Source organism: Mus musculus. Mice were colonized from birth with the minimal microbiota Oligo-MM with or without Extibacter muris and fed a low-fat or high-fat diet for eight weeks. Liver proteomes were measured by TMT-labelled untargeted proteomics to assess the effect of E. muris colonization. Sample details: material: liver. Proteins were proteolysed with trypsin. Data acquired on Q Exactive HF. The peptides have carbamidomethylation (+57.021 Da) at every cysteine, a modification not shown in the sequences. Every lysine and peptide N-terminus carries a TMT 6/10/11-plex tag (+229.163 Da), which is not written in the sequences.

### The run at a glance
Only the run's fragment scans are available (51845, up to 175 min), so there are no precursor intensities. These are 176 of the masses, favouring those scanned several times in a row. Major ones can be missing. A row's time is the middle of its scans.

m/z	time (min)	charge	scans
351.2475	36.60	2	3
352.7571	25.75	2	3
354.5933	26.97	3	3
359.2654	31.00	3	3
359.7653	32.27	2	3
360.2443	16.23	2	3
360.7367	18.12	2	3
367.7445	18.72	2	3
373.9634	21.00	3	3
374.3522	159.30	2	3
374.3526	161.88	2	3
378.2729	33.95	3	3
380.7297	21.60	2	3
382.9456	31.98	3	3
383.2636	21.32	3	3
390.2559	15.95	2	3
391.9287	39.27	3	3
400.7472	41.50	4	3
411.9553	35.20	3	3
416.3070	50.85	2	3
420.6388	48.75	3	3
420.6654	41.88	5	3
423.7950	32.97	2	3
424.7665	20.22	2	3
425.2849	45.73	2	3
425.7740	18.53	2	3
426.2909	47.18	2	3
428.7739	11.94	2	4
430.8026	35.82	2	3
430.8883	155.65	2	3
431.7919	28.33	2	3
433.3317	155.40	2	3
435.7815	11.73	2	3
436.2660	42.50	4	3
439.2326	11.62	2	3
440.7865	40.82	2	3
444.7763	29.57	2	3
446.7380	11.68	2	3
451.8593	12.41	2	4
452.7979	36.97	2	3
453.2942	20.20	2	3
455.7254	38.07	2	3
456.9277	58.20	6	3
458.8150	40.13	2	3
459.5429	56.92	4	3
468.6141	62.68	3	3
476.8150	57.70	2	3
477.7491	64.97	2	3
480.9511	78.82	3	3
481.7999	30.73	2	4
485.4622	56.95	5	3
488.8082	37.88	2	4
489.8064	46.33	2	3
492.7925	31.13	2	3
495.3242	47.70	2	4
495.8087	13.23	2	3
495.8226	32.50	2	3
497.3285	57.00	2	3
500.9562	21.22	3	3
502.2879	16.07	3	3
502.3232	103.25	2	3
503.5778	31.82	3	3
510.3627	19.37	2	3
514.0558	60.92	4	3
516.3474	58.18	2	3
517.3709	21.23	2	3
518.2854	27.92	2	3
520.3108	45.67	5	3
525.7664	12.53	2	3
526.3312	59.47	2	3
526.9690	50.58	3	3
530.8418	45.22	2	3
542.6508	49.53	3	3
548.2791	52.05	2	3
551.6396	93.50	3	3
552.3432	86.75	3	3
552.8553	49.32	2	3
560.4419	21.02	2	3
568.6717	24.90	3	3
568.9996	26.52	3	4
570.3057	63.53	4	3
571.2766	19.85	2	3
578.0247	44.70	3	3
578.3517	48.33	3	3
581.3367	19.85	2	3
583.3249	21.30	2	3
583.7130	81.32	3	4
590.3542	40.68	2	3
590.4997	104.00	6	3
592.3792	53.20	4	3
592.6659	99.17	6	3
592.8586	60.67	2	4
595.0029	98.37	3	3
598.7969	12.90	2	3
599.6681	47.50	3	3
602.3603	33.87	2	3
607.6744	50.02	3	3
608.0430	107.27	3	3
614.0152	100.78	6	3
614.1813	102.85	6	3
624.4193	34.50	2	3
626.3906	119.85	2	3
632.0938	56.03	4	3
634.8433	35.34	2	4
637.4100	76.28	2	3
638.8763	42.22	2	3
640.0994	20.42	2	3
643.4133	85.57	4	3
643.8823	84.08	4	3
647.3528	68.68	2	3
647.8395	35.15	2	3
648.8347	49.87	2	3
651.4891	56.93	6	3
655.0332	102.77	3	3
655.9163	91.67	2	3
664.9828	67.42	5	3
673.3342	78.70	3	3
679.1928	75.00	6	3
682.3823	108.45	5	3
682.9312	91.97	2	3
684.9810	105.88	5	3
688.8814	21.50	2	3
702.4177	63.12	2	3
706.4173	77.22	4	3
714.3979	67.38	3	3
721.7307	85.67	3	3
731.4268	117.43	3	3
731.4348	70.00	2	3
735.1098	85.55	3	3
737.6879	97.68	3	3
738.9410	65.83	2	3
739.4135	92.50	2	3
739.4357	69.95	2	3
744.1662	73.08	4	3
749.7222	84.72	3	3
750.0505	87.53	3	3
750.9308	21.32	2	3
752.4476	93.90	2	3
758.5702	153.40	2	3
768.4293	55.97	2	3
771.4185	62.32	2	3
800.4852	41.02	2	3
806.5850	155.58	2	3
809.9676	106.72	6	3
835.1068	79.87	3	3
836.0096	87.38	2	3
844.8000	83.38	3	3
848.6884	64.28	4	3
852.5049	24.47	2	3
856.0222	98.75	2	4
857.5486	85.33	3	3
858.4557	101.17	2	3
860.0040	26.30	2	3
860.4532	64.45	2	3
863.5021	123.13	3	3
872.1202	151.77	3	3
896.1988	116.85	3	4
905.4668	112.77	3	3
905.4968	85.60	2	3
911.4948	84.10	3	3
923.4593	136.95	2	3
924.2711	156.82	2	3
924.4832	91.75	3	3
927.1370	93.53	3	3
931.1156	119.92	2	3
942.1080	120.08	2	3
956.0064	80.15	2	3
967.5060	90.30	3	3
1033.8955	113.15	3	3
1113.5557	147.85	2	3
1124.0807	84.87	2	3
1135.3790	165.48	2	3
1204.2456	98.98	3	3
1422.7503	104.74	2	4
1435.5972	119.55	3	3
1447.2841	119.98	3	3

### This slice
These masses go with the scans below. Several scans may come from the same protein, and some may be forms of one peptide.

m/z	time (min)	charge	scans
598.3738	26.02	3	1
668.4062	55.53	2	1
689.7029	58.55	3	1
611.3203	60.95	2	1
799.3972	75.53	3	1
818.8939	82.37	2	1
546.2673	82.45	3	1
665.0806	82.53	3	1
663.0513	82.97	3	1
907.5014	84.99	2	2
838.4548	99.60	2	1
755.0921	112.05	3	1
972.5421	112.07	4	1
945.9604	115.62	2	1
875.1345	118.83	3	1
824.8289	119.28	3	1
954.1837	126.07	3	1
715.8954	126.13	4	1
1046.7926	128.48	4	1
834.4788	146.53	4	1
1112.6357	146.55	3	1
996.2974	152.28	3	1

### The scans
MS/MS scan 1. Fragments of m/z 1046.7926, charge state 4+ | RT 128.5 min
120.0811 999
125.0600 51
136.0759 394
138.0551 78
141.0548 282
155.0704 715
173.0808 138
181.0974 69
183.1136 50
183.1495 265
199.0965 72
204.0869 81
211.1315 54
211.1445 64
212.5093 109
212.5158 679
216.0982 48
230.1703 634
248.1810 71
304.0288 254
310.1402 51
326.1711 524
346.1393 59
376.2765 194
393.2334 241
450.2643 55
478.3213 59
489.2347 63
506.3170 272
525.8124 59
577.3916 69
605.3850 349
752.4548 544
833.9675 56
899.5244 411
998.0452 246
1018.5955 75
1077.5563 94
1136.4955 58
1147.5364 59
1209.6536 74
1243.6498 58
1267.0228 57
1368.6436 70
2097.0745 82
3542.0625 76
Fragment matches: 376.2765 (y1+), 525.8124 (y6++), 833.9675 (y12++), 1077.5563 (y16++), 393.2334 (b1+), 506.3170 (b2+), 605.3850 (b3+), 752.4548 (b4+), 899.5244 (b5+), 1209.6536 (b7+), 478.3213 (a2+), 577.3916 (a3+), 183.1495 (int(PL-CO)), 211.1445 (int(PL)), 326.1711 (int(PLD)), 489.2347 (int(YPLD)), 120.0811 (imm F), 136.0759 (imm Y), 230.1703 (intact tag)
Best match: YLVFFFYPLDFTFVCPTEIIAFGDRIEEFK picked at isotope +2 (prob. 0.90)
Protein: Peroxiredoxin-4 (Prdx4, O08807)

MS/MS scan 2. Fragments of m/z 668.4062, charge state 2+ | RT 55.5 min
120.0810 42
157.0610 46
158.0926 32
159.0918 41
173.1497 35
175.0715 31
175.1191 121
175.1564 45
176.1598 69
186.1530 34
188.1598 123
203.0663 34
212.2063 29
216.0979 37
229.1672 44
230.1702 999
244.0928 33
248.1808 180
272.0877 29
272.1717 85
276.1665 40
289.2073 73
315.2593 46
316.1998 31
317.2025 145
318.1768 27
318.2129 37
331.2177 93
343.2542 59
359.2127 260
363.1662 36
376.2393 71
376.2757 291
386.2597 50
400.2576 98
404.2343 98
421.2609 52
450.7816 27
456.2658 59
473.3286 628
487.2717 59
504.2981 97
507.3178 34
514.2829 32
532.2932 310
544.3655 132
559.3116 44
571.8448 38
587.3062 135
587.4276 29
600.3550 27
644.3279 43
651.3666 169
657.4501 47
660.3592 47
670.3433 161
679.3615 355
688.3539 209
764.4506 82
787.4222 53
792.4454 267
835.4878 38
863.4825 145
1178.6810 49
Fragment matches: 376.2757 (y1+), 473.3286 (y2+), 544.3655 (y3+), 657.4501 (y4+), 317.2025 (b1+), 404.2343 (b2+), 532.2932 (b3+), 679.3615 (b4+), 792.4454 (b5+), 863.4825 (b6+), 514.2829 (b3-H2O+), 289.2073 (a1+), 376.2393 (a2+), 504.2981 (a3+), 651.3666 (a4+), 764.4506 (a5+), 835.4878 (a6+), 363.1662 (int(SQF)), 120.0810 (imm F), 230.1702 (intact tag)
Best match: SSQFLAPK (prob. 0.99)
Protein: START domain-containing protein 10 (Stard10, Q9JMD3)

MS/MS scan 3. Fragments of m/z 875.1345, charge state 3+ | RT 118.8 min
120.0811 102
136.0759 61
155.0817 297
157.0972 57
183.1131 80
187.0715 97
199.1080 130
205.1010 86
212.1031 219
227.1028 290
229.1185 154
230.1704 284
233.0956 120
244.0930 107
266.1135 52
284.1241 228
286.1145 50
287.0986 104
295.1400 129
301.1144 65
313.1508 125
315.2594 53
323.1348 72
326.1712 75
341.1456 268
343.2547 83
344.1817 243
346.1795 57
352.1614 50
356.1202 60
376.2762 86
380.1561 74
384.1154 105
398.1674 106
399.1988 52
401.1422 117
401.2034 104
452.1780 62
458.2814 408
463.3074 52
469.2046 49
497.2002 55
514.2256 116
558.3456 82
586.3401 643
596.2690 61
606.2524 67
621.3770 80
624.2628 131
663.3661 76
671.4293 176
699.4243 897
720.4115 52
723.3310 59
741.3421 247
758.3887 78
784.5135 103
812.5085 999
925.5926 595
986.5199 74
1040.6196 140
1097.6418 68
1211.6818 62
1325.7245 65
Fragment matches: 344.1817 (y3+), 401.2034 (y4+), 741.3421 (y8+), 343.2547 (b1+), 458.2814 (b2+), 586.3401 (b3+), 699.4243 (b4+), 812.5085 (b5+), 925.5926 (b6+), 1040.6196 (b7+), 1097.6418 (b8+), 1211.6818 (b9+), 1325.7245 (b10+), 229.1185 (y2-H2O+), 326.1712 (y3-H2O+), 723.3310 (y8-H2O+), 315.2594 (a1+), 558.3456 (a3+), 671.4293 (a4+), 784.5135 (a5+), 155.0817 (int(PG)), 187.0715 (int(GE)), 199.1080 (int(PE-CO)), 205.1010 (int(TM-CO)), 212.1031 (int(PGG)), 227.1028 (int(PE)), 233.0956 (int(TM)), 244.0930 (int(DQ)), 266.1135 (int(EGP-H2O)), 284.1241 (int(EGP)), 286.1145 (int(GNN)), 287.0986 (int(N[Deamidated]GN)), 301.1144 (int(GGEG)), 341.1456 (int(PGGE)), 346.1795 (int(ITM)), 398.1674 (int(PGGEG)), 399.1988 (int(GNNI)), 401.1422 (int(N[Deamidated]GNN)), 230.1704 (intact tag)
Best match: LDQILLN[Deamidated]GNNITMLVPGGEGPEV (prob. 0.99)
Protein: U6 snRNA-associated Sm-like protein LSm5 (Lsm5, P62322)

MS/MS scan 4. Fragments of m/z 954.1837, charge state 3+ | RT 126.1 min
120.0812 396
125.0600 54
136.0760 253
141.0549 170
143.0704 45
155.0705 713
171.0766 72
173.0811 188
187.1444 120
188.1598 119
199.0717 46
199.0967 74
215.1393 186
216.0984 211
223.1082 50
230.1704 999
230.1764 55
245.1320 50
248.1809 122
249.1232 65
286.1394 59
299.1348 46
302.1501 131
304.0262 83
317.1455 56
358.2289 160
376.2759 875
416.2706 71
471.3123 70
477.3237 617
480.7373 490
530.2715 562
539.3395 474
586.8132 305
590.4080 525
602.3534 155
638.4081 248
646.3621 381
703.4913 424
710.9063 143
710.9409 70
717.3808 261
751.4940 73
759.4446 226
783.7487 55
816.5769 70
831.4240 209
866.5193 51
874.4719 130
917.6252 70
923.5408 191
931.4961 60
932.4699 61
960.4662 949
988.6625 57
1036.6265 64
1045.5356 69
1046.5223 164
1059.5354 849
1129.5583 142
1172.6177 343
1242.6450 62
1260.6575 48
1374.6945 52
Fragment matches: 376.2759 (y1+), 477.3237 (y2+), 590.4080 (y3+), 703.4913 (y4+), 816.5769 (y5+), 917.6252 (y6+), 988.6625 (y7+), 358.2289 (b1+), 471.3123 (b2+), 602.3534 (b3+), 717.3808 (b4+), 831.4240 (b5+), 960.4662 (b6+), 1059.5354 (b7+), 1172.6177 (b8+), 1374.6945 (b10+), 932.4699 (a6+), 187.1444 (int(TI-CO)), 215.1393 (int(TI)), 245.1320 (int(LM)), 249.1232 (int(FT)), 120.0812 (imm F), 136.0760 (imm Y), 230.1704 (intact tag)
Best match: QLMDNEVLMAFTSYATIILTK (prob. 0.90)
Protein: Microsomal glutathione S-transferase 1 (Mgst1, Q91VS7)

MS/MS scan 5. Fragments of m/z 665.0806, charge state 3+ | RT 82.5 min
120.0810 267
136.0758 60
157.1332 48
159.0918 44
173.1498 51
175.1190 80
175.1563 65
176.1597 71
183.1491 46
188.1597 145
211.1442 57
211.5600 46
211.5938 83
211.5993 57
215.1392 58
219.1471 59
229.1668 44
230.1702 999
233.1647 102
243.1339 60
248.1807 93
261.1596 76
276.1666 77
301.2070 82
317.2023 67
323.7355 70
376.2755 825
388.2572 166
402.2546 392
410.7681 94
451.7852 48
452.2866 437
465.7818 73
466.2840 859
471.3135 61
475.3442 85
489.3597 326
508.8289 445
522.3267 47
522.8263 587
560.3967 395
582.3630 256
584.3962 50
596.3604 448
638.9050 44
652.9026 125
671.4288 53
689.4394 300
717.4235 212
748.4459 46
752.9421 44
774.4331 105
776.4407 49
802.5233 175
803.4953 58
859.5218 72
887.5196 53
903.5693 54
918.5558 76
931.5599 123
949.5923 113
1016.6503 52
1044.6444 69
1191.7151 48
Fragment matches: 376.2755 (y1+), 489.3597 (y2+), 560.3967 (y3+), 689.4394 (y4+), 802.5233 (y5+), 949.5923 (y6+), 317.2023 (b1+), 803.4953 (b3+), 402.2546 (b3++), 931.5599 (b4+), 466.2840 (b4++), 1044.6444 (b5+), 522.8263 (b5++), 1191.7151 (b6+), 596.3604 (b6++), 652.9026 (b7++), 717.4235 (b8++), 752.9421 (b9++), 671.4288 (y4-H2O+), 903.5693 (a4+), 1016.6503 (a5+), 215.1392 (int(LE-CO)), 233.1647 (int(LF-CO)), 243.1339 (int(LE)), 261.1596 (int(LF)), 120.0810 (imm F), 230.1702 (intact tag)
Best match: SKEQLFLEALK (prob. 0.99)
Protein: IgG receptor FcRn large subunit p51 (Fcgrt, Q61559)

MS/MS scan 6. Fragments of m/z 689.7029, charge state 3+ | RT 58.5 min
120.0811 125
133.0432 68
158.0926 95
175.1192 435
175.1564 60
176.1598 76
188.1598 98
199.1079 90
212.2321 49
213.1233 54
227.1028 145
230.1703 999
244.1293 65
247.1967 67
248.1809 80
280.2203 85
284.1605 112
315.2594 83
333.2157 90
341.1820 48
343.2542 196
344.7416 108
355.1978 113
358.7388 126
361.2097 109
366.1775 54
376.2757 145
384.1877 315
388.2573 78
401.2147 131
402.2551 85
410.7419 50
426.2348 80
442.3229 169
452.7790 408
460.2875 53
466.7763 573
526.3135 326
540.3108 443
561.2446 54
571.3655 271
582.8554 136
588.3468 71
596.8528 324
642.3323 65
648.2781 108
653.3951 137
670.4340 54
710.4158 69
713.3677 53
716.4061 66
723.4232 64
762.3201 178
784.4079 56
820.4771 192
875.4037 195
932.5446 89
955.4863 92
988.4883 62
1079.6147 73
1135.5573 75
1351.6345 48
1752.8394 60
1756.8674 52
Fragment matches: 175.1192 (y1+), 401.2147 (y3+), 561.2446 (y4+), 648.2781 (y5+), 762.3201 (y6+), 875.4037 (y7+), 988.4883 (y8+), 1135.5573 (y9+), 1351.6345 (y11+), 358.7388 (b2++), 402.2551 (b3++), 932.5446 (b4+), 466.7763 (b4++), 1079.6147 (b5+), 540.3108 (b5++), 596.8528 (b6++), 653.3951 (b7++), 710.4158 (b8++), 158.0926 (y1-NH3+), 384.1877 (y3-NH3+), 199.1079 (int(PE-CO)), 227.1028 (int(PE)), 120.0811 (imm F), 133.0432 (imm C(cam)), 230.1703 (intact tag)
Best match: KESEFLLNSCPER (prob. 0.99)
Protein: IgG receptor FcRn large subunit p51 (Fcgrt, Q61559)

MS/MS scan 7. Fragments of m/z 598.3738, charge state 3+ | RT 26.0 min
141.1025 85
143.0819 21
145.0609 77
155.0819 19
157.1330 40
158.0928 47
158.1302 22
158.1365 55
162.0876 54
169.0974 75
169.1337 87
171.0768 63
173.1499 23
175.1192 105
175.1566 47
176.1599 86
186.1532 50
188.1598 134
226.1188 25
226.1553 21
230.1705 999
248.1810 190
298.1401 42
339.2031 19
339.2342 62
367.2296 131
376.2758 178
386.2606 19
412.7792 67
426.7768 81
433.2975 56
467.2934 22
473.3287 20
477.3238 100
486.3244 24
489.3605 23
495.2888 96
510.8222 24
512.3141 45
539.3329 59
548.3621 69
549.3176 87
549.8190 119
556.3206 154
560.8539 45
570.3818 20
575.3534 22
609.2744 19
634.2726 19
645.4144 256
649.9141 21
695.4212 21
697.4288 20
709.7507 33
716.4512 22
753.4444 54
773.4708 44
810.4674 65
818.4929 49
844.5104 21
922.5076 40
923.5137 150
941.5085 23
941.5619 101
Fragment matches: 376.2758 (y1+), 477.3238 (y2+), 548.3621 (y3+), 645.4144 (y4+), 716.4512 (y5+), 773.4708 (y6+), 844.5104 (y7+), 941.5619 (y8+), 649.9141 (y9++), 367.2296 (b1+), 495.2888 (b2+), 426.7768 (b3++), 510.8222 (b5++), 539.3329 (b6++), 339.2342 (a1+), 467.2934 (a2+), 226.1188 (int(PAG)), 230.1705 (intact tag)
Best match: HQKPAGAPATK (prob. 0.99)
Protein: Signal recognition particle subunit SRP72 (Srp72, F8VQC1)

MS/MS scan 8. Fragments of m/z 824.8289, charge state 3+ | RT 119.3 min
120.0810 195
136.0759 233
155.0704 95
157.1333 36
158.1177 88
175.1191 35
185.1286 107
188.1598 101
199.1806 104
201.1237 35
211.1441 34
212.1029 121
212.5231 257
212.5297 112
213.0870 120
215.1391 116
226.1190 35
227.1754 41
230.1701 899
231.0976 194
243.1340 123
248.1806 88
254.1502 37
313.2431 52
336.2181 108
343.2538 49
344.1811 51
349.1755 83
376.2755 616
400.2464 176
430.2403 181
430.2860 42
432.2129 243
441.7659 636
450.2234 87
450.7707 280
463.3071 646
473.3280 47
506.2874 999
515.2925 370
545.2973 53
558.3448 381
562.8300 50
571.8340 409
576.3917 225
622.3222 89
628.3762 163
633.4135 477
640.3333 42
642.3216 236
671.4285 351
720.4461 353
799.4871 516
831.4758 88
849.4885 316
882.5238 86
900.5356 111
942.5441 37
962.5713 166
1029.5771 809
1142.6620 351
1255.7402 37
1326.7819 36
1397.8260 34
Fragment matches: 376.2755 (y1+), 463.3071 (y2+), 576.3917 (y3+), 633.4135 (y4+), 720.4461 (y5+), 849.4885 (y6+), 962.5713 (y7+), 343.2538 (b1+), 430.2860 (b2+), 558.3448 (b3+), 671.4285 (b4+), 799.4871 (b5+), 900.5356 (b6+), 1029.5771 (b7+), 1142.6620 (b8+), 1255.7402 (b9+), 1326.7819 (b10+), 1397.8260 (b11+), 831.4758 (y6-H2O+), 882.5238 (b6-H2O+), 157.1333 (int(LA-CO)), 185.1286 (int(LA)), 199.1806 (int(LL-CO)), 201.1237 (int(LS)), 213.0870 (int(TE-H2O)), 215.1391 (int(EL-CO)), 227.1754 (int(LL)), 231.0976 (int(TE)), 243.1340 (int(EL)), 344.1811 (int(TEL)), 230.1701 (intact tag)
Best match: LSQLQTELLAALLESGLSK (prob. 0.99)
Protein: Hepatocyte nuclear factor 1-alpha (Hnf1a, P22361)

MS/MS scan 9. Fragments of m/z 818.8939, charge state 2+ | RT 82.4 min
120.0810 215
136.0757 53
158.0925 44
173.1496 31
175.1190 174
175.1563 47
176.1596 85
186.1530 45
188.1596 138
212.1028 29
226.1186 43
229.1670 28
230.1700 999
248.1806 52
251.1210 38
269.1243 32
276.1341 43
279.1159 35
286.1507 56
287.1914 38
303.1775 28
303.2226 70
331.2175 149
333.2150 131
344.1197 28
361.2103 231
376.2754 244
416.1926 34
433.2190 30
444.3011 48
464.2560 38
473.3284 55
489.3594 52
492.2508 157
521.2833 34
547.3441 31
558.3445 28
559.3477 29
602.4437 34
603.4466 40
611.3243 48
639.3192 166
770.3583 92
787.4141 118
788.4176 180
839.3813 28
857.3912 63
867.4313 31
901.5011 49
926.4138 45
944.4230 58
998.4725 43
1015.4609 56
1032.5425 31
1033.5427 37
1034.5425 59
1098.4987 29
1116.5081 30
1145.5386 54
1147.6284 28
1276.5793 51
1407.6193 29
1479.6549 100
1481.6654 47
Fragment matches: 175.1190 (y1+), 303.1775 (y2+), 521.2833 (y4+), 867.4313 (y8+), 998.4725 (y9+), 1145.5386 (y10+), 1276.5793 (y11+), 361.2103 (b1+), 492.2508 (b2+), 639.3192 (b3+), 770.3583 (b4+), 857.3912 (b5+), 944.4230 (b6+), 1015.4609 (b7+), 1116.5081 (b8+), 158.0925 (y1-NH3+), 286.1507 (y2-NH3+), 433.2190 (y3-NH3+), 839.3813 (b5-H2O+), 926.4138 (b6-H2O+), 1098.4987 (b8-H2O+), 333.2150 (a1+), 464.2560 (a2+), 611.3243 (a3+), 120.0810 (imm F), 230.1700 (intact tag)
Best match: MMFMSSATAFQR (prob. 0.99)
Protein: Microsomal glutathione S-transferase 1 (Mgst1, Q91VS7)

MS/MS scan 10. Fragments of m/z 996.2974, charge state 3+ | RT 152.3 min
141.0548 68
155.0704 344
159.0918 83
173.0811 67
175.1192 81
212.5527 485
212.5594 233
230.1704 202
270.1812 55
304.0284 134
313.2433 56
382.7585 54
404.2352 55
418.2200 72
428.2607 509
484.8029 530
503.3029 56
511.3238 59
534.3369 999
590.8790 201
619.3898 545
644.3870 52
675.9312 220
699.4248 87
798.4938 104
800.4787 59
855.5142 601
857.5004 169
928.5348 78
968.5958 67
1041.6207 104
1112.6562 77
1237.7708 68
Fragment matches: 175.1192 (y1+), 418.2200 (y3+), 644.3870 (y5+), 800.4787 (y7+), 857.5004 (y8+), 928.5348 (y9+), 1041.6207 (y10+), 1112.6562 (y11+), 404.2352 (b2+), 503.3029 (b3+), 699.4248 (b5+), 798.4938 (b6+), 855.5142 (b7+), 968.5958 (b8+), 1237.7708 (b11+), 270.1812 (int(VGI)), 159.0918 (imm W), 230.1704 (intact tag)
Best match: SSVPVVGIVLGLLLVVVAIAGGVLLWGR picked at isotope +1 (prob. 0.99)
Protein: IgG receptor FcRn large subunit p51 (Fcgrt, Q61559)

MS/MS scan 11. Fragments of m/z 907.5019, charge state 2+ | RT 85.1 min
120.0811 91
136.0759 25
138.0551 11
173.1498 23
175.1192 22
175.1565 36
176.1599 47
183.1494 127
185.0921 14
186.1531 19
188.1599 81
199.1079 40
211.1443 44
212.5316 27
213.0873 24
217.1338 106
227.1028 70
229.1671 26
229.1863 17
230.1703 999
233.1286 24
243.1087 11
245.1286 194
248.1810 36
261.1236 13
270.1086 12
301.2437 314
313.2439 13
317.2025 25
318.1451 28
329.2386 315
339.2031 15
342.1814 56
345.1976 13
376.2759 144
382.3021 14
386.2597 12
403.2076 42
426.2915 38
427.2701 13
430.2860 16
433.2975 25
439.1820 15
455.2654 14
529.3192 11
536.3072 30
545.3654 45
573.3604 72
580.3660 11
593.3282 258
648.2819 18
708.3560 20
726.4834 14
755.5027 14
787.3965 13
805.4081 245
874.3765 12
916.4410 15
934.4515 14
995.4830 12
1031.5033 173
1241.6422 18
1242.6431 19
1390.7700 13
Fragment matches: 376.2759 (y1+), 536.3072 (y2+), 593.3282 (y3+), 708.3560 (y4+), 805.4081 (y5+), 934.4515 (y6+), 1031.5033 (y7+), 1241.6422 (y9+), 329.2386 (b1+), 426.2915 (b2+), 573.3604 (b3+), 787.3965 (y5-H2O+), 916.4410 (y6-H2O+), 301.2437 (a1+), 545.3654 (a3+), 183.1494 (int(PI-CO)), 185.0921 (int(PD-CO)), 199.1079 (int(PE-CO)), 211.1443 (int(PI)), 213.0873 (int(PD)), 217.1338 (int(PF-CO)), 227.1028 (int(PE)), 245.1286 (int(PF)), 270.1086 (int(PDG)), 342.1814 (int(PFP)), 439.1820 (int(PEPD)), 455.2654 (int(PFPI)), 120.0811 (imm F), 230.1703 (intact tag), 1242.6431 (y9+ iso1)
Best match: VPFPIPEPDGCK (prob. 0.99)
Protein: NPC intracellular cholesterol transporter 2 (Npc2, Q9Z0J0)

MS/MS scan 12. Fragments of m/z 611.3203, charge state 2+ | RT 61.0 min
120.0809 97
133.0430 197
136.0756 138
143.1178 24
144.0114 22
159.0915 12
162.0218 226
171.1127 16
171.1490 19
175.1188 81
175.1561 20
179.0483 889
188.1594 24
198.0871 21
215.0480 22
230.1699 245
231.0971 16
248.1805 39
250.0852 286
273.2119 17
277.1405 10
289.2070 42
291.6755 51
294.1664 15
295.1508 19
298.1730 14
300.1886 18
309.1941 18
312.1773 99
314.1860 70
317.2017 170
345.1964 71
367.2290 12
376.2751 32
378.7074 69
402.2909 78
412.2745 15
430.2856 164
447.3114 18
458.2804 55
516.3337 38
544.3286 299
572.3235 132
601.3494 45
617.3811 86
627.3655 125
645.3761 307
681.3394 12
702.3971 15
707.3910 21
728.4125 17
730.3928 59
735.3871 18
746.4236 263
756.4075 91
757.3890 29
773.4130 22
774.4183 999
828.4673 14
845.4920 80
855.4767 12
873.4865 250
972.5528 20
Fragment matches: 179.0483 (y1+), 250.0852 (y2+), 317.2017 (b1+), 430.2856 (b2+), 544.3286 (b3+), 645.3761 (b4+), 774.4183 (b5+), 873.4865 (b6+), 972.5528 (b7+), 412.2745 (b2-H2O+), 627.3655 (b4-H2O+), 756.4075 (b5-H2O+), 757.3890 (b5-NH3+), 855.4767 (b6-H2O+), 289.2070 (a1+), 402.2909 (a2+), 516.3337 (a3+), 617.3811 (a4+), 746.4236 (a5+), 845.4920 (a6+), 143.1178 (int(VA-CO)), 171.1127 (int(VA)), 231.0971 (int(TE)), 133.0430 (imm C(cam)), 230.1699 (intact tag)
Best match: SINTEVVAC (prob. 0.99)
Protein: Peroxiredoxin-4 (Prdx4, O08807)

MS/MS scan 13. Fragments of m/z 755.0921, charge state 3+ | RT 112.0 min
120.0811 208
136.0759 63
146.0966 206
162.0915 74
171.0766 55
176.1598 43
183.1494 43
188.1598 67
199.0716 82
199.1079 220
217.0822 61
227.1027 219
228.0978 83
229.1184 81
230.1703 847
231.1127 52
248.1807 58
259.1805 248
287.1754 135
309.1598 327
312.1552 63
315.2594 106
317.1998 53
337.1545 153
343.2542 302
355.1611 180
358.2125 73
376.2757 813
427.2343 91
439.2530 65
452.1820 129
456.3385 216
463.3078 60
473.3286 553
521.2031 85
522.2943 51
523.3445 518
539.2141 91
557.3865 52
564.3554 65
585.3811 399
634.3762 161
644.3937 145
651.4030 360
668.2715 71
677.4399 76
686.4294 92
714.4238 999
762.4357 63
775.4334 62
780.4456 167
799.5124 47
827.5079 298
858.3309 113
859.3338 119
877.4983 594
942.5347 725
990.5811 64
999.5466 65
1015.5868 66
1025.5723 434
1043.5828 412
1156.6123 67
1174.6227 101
Fragment matches: 376.2757 (y1+), 523.3445 (y2+), 651.4030 (y3+), 780.4456 (y4+), 877.4983 (y5+), 439.2530 (y5++), 990.5811 (y6+), 775.4334 (y11++), 343.2542 (b1+), 456.3385 (b2+), 585.3811 (b3+), 714.4238 (b4+), 827.5079 (b5+), 942.5347 (b6+), 1043.5828 (b7+), 1174.6227 (b8+), 634.3762 (y3-NH3+), 762.4357 (y4-H2O+), 1025.5723 (b7-H2O+), 1156.6123 (b8-H2O+), 315.2594 (a1+), 557.3865 (a3+), 686.4294 (a4+), 799.5124 (a5+), 1015.5868 (a7+), 199.0716 (int(DT-H2O)), 199.1079 (int(PE-CO)), 217.0822 (int(DT)), 227.1027 (int(PE)), 229.1184 (int(ID)), 355.1611 (int(PEQ)), 120.0811 (imm F), 230.1703 (intact tag)
Best match: ILEEIDTMVLPEQFK (prob. 0.99)
Protein: BAG family molecular chaperone regulator 1 (Bag1, Q60739)

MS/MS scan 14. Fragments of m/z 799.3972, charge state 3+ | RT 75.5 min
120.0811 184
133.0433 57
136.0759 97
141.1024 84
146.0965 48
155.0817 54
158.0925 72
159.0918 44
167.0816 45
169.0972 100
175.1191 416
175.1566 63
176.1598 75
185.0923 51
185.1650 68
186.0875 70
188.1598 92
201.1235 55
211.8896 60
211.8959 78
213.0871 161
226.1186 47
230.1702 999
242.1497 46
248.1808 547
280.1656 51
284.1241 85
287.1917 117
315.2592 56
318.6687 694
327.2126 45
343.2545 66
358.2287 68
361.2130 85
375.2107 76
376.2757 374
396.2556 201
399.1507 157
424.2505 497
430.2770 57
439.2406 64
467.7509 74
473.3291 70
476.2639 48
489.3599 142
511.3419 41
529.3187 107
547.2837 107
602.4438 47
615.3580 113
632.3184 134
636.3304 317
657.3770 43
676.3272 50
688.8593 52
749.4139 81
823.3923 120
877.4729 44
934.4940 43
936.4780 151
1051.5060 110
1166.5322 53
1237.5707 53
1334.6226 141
Fragment matches: 175.1191 (y1+), 547.2837 (y5+), 676.3272 (y6+), 823.3923 (y7+), 936.4780 (y8+), 1051.5060 (y9+), 1166.5322 (y10+), 1237.5707 (y11+), 1334.6226 (y12+), 287.1917 (b1+), 424.2505 (b2+), 636.3304 (b4+), 318.6687 (b4++), 749.4139 (b5+), 375.2107 (b5++), 877.4729 (b6+), 439.2406 (b6++), 934.4940 (b7+), 467.7509 (b7++), 158.0925 (y1-NH3+), 396.2556 (a2+), 141.1024 (int(PA-CO)), 169.0972 (int(PA)), 185.0923 (int(PD-CO)), 186.0875 (int(QG)), 201.1235 (int(SI)), 213.0871 (int(PD)), 226.1186 (int(QP)), 242.1497 (int(LQ)), 284.1241 (int(PAD)), 399.1507 (int(PADD)), 120.0811 (imm F), 230.1702 (intact tag)
Best match: GHPDLQGQPADDIFESIGDR (prob. 0.99)
Protein: Protein ERGIC-53 (Lman1, Q9D0F3)

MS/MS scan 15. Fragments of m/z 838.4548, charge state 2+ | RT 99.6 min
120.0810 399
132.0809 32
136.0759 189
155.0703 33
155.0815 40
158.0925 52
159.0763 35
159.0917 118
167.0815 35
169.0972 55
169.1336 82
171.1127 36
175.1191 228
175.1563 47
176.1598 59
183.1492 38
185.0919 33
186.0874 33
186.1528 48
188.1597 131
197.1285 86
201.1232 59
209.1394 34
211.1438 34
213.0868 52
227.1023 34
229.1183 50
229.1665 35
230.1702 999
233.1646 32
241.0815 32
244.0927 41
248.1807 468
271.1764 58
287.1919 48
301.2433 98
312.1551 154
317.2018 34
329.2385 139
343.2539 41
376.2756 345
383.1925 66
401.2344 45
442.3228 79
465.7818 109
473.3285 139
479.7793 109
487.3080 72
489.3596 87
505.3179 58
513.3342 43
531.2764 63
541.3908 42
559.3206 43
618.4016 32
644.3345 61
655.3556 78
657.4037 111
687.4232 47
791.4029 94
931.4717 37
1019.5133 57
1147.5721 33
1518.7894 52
Fragment matches: 175.1191 (y1+), 657.4037 (y6+), 287.1919 (b1+), 401.2344 (b2+), 644.3345 (b4+), 791.4029 (b5+), 1019.5133 (b7+), 1147.5721 (b8+), 158.0925 (y1-NH3+), 271.1764 (y2-NH3+), 559.3206 (a3+), 120.0810 (imm F), 159.0917 (imm W), 230.1702 (intact tag)
Best match: GNWGFLDQVAALR (prob. 0.90)
Protein: a variant or close relative of Pyrethroid hydrolase Ces2e (Ces2e, Q8BK48)

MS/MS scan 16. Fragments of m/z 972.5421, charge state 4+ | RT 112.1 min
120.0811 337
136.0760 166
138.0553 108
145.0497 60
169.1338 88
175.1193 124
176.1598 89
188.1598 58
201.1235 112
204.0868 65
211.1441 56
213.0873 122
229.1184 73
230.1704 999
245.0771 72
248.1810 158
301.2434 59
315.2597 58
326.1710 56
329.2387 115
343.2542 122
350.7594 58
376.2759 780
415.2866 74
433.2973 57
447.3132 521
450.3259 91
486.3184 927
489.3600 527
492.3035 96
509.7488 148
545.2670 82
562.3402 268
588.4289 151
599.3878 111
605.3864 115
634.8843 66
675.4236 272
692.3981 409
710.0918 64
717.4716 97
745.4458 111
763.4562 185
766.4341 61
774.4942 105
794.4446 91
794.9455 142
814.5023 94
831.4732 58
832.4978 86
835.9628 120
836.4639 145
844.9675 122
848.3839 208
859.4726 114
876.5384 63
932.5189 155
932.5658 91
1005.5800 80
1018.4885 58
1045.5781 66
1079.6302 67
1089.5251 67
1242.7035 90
Fragment matches: 376.2759 (y1+), 489.3600 (y2+), 588.4289 (y3+), 717.4716 (y4+), 832.4978 (y5+), 794.4446 (y16+++), 329.2387 (b1+), 492.3035 (b2+), 605.3864 (b3+), 763.4562 (b5+), 876.5384 (b6+), 1005.5800 (b7+), 932.5189 (b13++), 745.4458 (b5-H2O+), 1045.5781 (b15-H2O++), 301.2434 (a1+), 120.0811 (imm F), 136.0760 (imm Y), 230.1704 (intact tag)
Best match: VYLASLETLDN[Deamidated]GKPFQESYVLDLDEVIK (prob. 0.50) / VYLASLETLDNGKPFQESYVLDLDEVIK picked at isotope +1 (prob. 0.40)
Either deamidation, or the instrument picked a heavier isotope.
Protein: Aldehyde dehydrogenase X, mitochondrial (Aldh1b1, Q9CZS1)

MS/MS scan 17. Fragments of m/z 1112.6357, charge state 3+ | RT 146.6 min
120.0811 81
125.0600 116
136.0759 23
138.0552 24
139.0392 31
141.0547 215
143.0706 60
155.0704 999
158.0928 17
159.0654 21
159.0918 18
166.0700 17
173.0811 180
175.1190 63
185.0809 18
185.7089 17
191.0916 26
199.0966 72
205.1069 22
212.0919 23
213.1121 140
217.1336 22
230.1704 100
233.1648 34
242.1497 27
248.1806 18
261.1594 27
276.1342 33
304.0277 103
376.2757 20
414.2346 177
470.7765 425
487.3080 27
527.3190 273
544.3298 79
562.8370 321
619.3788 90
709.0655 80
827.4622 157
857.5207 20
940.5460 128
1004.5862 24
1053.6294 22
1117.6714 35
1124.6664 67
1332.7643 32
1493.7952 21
Fragment matches: 175.1190 (y1+), 857.5207 (y7+), 1004.5862 (y8+), 1117.6714 (y9+), 1332.7643 (y12+), 487.3080 (b3+), 544.3298 (b4+), 827.4622 (b6+), 940.5460 (b7+), 1053.6294 (b8+), 1124.6664 (b9+), 158.0928 (y1-NH3+), 120.0811 (imm F), 159.0918 (imm W), 230.1704 (intact tag)
Best match: ASVGPWLLALFIFVVCGSAIFQIIQSIR picked at isotope +1 (prob. 0.90)
Protein: Stress-associated endoplasmic reticulum protein 1 (Serp1, Q9Z1W5)

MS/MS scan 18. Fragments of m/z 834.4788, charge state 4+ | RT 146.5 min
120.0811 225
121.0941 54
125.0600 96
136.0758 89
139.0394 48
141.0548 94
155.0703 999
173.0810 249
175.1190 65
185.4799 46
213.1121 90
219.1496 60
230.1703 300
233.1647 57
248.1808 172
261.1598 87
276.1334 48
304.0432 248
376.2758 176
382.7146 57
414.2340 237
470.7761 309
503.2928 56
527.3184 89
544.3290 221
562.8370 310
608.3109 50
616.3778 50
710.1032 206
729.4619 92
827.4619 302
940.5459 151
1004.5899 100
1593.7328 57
Fragment matches: 175.1190 (y1+), 503.2928 (y4+), 616.3778 (y5+), 729.4619 (y6+), 1004.5899 (y8+), 544.3290 (b4+), 827.4619 (b6+), 940.5459 (b7+), 120.0811 (imm F), 230.1703 (intact tag)
Best match: ASVGPWLLALFIFVVCGSAIFQIIQSIR (prob. 0.90)
Protein: Stress-associated endoplasmic reticulum protein 1 (Serp1, Q9Z1W5)

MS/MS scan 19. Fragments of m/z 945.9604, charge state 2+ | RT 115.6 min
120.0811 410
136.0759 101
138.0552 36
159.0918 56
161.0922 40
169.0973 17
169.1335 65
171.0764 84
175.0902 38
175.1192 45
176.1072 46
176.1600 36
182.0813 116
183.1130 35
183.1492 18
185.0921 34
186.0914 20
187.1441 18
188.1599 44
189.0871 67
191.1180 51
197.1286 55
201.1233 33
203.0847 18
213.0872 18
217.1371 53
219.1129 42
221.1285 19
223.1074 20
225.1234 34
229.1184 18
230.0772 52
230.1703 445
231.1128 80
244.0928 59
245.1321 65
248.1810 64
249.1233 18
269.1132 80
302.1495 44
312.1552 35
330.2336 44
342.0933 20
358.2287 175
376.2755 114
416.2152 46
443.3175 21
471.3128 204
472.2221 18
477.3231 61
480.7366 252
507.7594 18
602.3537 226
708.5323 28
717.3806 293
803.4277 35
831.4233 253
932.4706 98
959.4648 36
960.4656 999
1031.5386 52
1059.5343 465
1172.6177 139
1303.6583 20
Against scan 4, this peptide measures about 969.62 Da lighter. The peaks in common include that scan's b1+, b2+, b3+, b4+, b5+, b6+, b7+ and b8+.
Fragment matches: 182.0813 (y1+), 269.1132 (y2+), 358.2287 (b1+), 471.3128 (b2+), 602.3537 (b3+), 717.3806 (b4+), 831.4233 (b5+), 960.4656 (b6+), 1059.5343 (b7+), 1172.6177 (b8+), 1303.6583 (b9+), 330.2336 (a1+), 443.3175 (a2+), 803.4277 (a5+), 932.4706 (a6+), 1031.5386 (a7+), 161.0922 (int(TS-CO)), 171.0764 (int(TS-H2O)), 175.0902 (int(MA-CO)), 189.0871 (int(TS)), 191.1180 (int(AF-CO)), 201.1233 (int(EV-CO)), 203.0847 (int(MA)), 217.1371 (int(LM-CO)), 219.1129 (int(AF)), 221.1285 (int(FT-CO)), 229.1184 (int(EV)), 230.0772 (int(DN)), 231.1128 (int(FT-H2O)), 244.0928 (int(NE)), 245.1321 (int(LM)), 249.1233 (int(FT)), 120.0811 (imm F), 136.0759 (imm Y), 230.1703 (intact tag)
Best match: QLMDNEVLMAFTSY (prob. 0.99)
Protein: Microsomal glutathione S-transferase 1 (Mgst1, Q91VS7)

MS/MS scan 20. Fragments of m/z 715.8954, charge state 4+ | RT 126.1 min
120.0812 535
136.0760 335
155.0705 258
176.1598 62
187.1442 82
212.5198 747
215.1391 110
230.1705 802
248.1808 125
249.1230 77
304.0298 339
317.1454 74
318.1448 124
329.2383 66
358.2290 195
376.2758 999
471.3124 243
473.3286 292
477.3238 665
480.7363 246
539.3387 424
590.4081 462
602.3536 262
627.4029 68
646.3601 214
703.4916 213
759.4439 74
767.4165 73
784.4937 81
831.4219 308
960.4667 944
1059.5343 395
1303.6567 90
The same neutral mass as scan 4, at another charge and at about the same time. Shared peaks include that scan's b3+, b5+, b6+, b7+, y1+, y2+, y3+ and y4+.
Fragment matches: 376.2758 (y1+), 477.3238 (y2+), 590.4081 (y3+), 703.4916 (y4+), 358.2290 (b1+), 471.3124 (b2+), 602.3536 (b3+), 831.4219 (b5+), 960.4667 (b6+), 1059.5343 (b7+), 1303.6567 (b9+), 187.1442 (int(TI-CO)), 215.1391 (int(TI)), 249.1230 (int(FT)), 120.0812 (imm F), 136.0760 (imm Y), 230.1705 (intact tag)
Best match: QLMDNEVLMAFTSYATIILTK (prob. 0.99)
Protein: Microsomal glutathione S-transferase 1 (Mgst1, Q91VS7)

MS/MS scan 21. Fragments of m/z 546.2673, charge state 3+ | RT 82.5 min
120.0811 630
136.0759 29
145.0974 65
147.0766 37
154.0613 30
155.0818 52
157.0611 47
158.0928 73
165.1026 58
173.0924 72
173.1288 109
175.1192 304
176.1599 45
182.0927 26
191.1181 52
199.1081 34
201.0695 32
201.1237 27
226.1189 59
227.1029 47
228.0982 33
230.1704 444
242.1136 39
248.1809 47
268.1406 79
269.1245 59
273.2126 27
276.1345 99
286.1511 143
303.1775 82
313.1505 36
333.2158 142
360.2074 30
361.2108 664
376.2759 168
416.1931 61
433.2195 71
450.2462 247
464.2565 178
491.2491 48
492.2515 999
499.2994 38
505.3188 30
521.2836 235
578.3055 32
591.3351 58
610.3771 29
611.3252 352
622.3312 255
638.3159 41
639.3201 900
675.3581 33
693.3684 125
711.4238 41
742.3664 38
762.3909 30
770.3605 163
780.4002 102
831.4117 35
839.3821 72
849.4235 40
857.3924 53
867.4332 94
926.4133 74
Same neutral mass as scan 9, in a different charge state and at about the same time. Shared peaks include that scan's b2+, b3+, b4+, b5+, y1+, y2+, y4+ and y8+.
Fragment matches: 175.1192 (y1+), 303.1775 (y2+), 450.2462 (y3+), 521.2836 (y4+), 622.3312 (y5+), 693.3684 (y6+), 780.4002 (y7+), 867.4332 (y8+), 361.2108 (b1+), 492.2515 (b2+), 639.3201 (b3+), 770.3605 (b4+), 857.3924 (b5+), 158.0928 (y1-NH3+), 286.1511 (y2-NH3+), 433.2195 (y3-NH3+), 675.3581 (y6-H2O+), 762.3909 (y7-H2O+), 849.4235 (y8-H2O+), 839.3821 (b5-H2O+), 926.4133 (b6-H2O+), 333.2158 (a1+), 464.2565 (a2+), 611.3252 (a3+), 742.3664 (a4+), 145.0974 (int(AT-CO)), 155.0818 (int(AT-H2O)), 173.0924 (int(AT)), 276.1345 (int(FQ)), 120.0811 (imm F), 230.1704 (intact tag)
Best match: MMFMSSATAFQR (prob. 0.99)
Protein: Microsomal glutathione S-transferase 1 (Mgst1, Q91VS7)

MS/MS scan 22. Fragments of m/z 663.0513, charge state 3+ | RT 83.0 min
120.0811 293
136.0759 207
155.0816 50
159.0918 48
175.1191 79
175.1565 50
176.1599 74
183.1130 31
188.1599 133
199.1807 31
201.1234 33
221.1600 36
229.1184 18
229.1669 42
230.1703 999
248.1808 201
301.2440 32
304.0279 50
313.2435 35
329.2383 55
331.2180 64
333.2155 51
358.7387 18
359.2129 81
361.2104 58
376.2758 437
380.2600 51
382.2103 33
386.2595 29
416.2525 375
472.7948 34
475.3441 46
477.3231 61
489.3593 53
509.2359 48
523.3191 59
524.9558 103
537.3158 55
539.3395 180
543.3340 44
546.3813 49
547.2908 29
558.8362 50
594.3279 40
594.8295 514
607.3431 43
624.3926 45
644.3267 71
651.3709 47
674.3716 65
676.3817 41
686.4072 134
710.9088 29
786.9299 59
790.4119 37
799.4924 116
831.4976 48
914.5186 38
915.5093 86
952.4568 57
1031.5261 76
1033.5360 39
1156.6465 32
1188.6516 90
Fragment matches: 376.2758 (y1+), 539.3395 (y2+), 686.4072 (y3+), 799.4924 (y4+), 914.5186 (y5+), 1156.6465 (y7+), 359.2129 (b1+), 358.7387 (b2++), 831.4976 (b3+), 416.2525 (b3++), 472.7948 (b4++), 537.3158 (b5++), 1188.6516 (b6+), 594.8295 (b6++), 651.3709 (b7++), 331.2180 (a1+), 201.1234 (int(DL-CO)), 229.1184 (int(DL)), 120.0811 (imm F), 136.0759 (imm Y), 230.1703 (intact tag)
Best match: EKDLEDLFYK (prob. 0.99)
Protein: Serine/arginine-rich splicing factor 9 (Srsf9, Q9D0B0)

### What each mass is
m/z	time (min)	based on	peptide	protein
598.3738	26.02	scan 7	HQKPAGAPATK	Srp72
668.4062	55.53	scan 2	SSQFLAPK	Stard10
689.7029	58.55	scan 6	KESEFLLNSCPER	Fcgrt
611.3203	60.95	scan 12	SINTEVVAC	Prdx4
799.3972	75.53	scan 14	GHPDLQGQPADDIFESIGDR	Lman1
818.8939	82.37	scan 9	MMFMSSATAFQR	Mgst1
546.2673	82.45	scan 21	MMFMSSATAFQR	Mgst1
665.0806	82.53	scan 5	SKEQLFLEALK	Fcgrt
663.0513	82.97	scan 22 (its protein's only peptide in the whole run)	EKDLEDLFYK	Srsf9 (rests on one peptide)
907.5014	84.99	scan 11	VPFPIPEPDGCK	Npc2
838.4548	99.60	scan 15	GNWGFLDQVAALR	a variant or close relative of Ces2e
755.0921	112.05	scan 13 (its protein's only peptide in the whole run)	ILEEIDTMVLPEQFK	Bag1 (rests on one peptide)
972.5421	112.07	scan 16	VYLASLETLDN[Deamidated]GKPFQESYVLDLDEVIK (uncertain)	Aldh1b1
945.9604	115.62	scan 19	QLMDNEVLMAFTSY	Mgst1
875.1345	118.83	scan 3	LDQILLN[Deamidated]GNNITMLVPGGEGPEV	Lsm5
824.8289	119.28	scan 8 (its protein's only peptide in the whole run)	LSQLQTELLAALLESGLSK	Hnf1a (rests on one peptide)
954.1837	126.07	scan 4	QLMDNEVLMAFTSYATIILTK	Mgst1
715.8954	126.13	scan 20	QLMDNEVLMAFTSYATIILTK	Mgst1
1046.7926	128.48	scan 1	YLVFFFYPLDFTFVCPTEIIAFGDRIEEFK picked at isotope +2	Prdx4
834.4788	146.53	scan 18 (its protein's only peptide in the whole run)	ASVGPWLLALFIFVVCGSAIFQIIQSIR	Serp1 (rests on one peptide)
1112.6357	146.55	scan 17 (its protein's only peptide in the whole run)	ASVGPWLLALFIFVVCGSAIFQIIQSIR picked at isotope +1	Serp1 (rests on one peptide)
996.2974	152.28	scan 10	SSVPVVGIVLGLLLVVVAIAGGVLLWGR picked at isotope +1	Fcgrt

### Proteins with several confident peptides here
- Scans 1 and 12: 2 peptides of Peroxiredoxin-4 (Prdx4, O08807). These scans cover residues 113-151 of its 274 residues.
- Scans 4, 9, 19, 20 and 21: 3 peptides of Microsomal glutathione S-transferase 1 (Mgst1, Q91VS7). These scans cover residues 6-38 of its 155 residues.
- Scans 5, 6 and 10: 3 peptides of IgG receptor FcRn large subunit p51 (Fcgrt, Q61559). These scans cover residues 91-101, 173-185 and 296-323 of its 365 residues.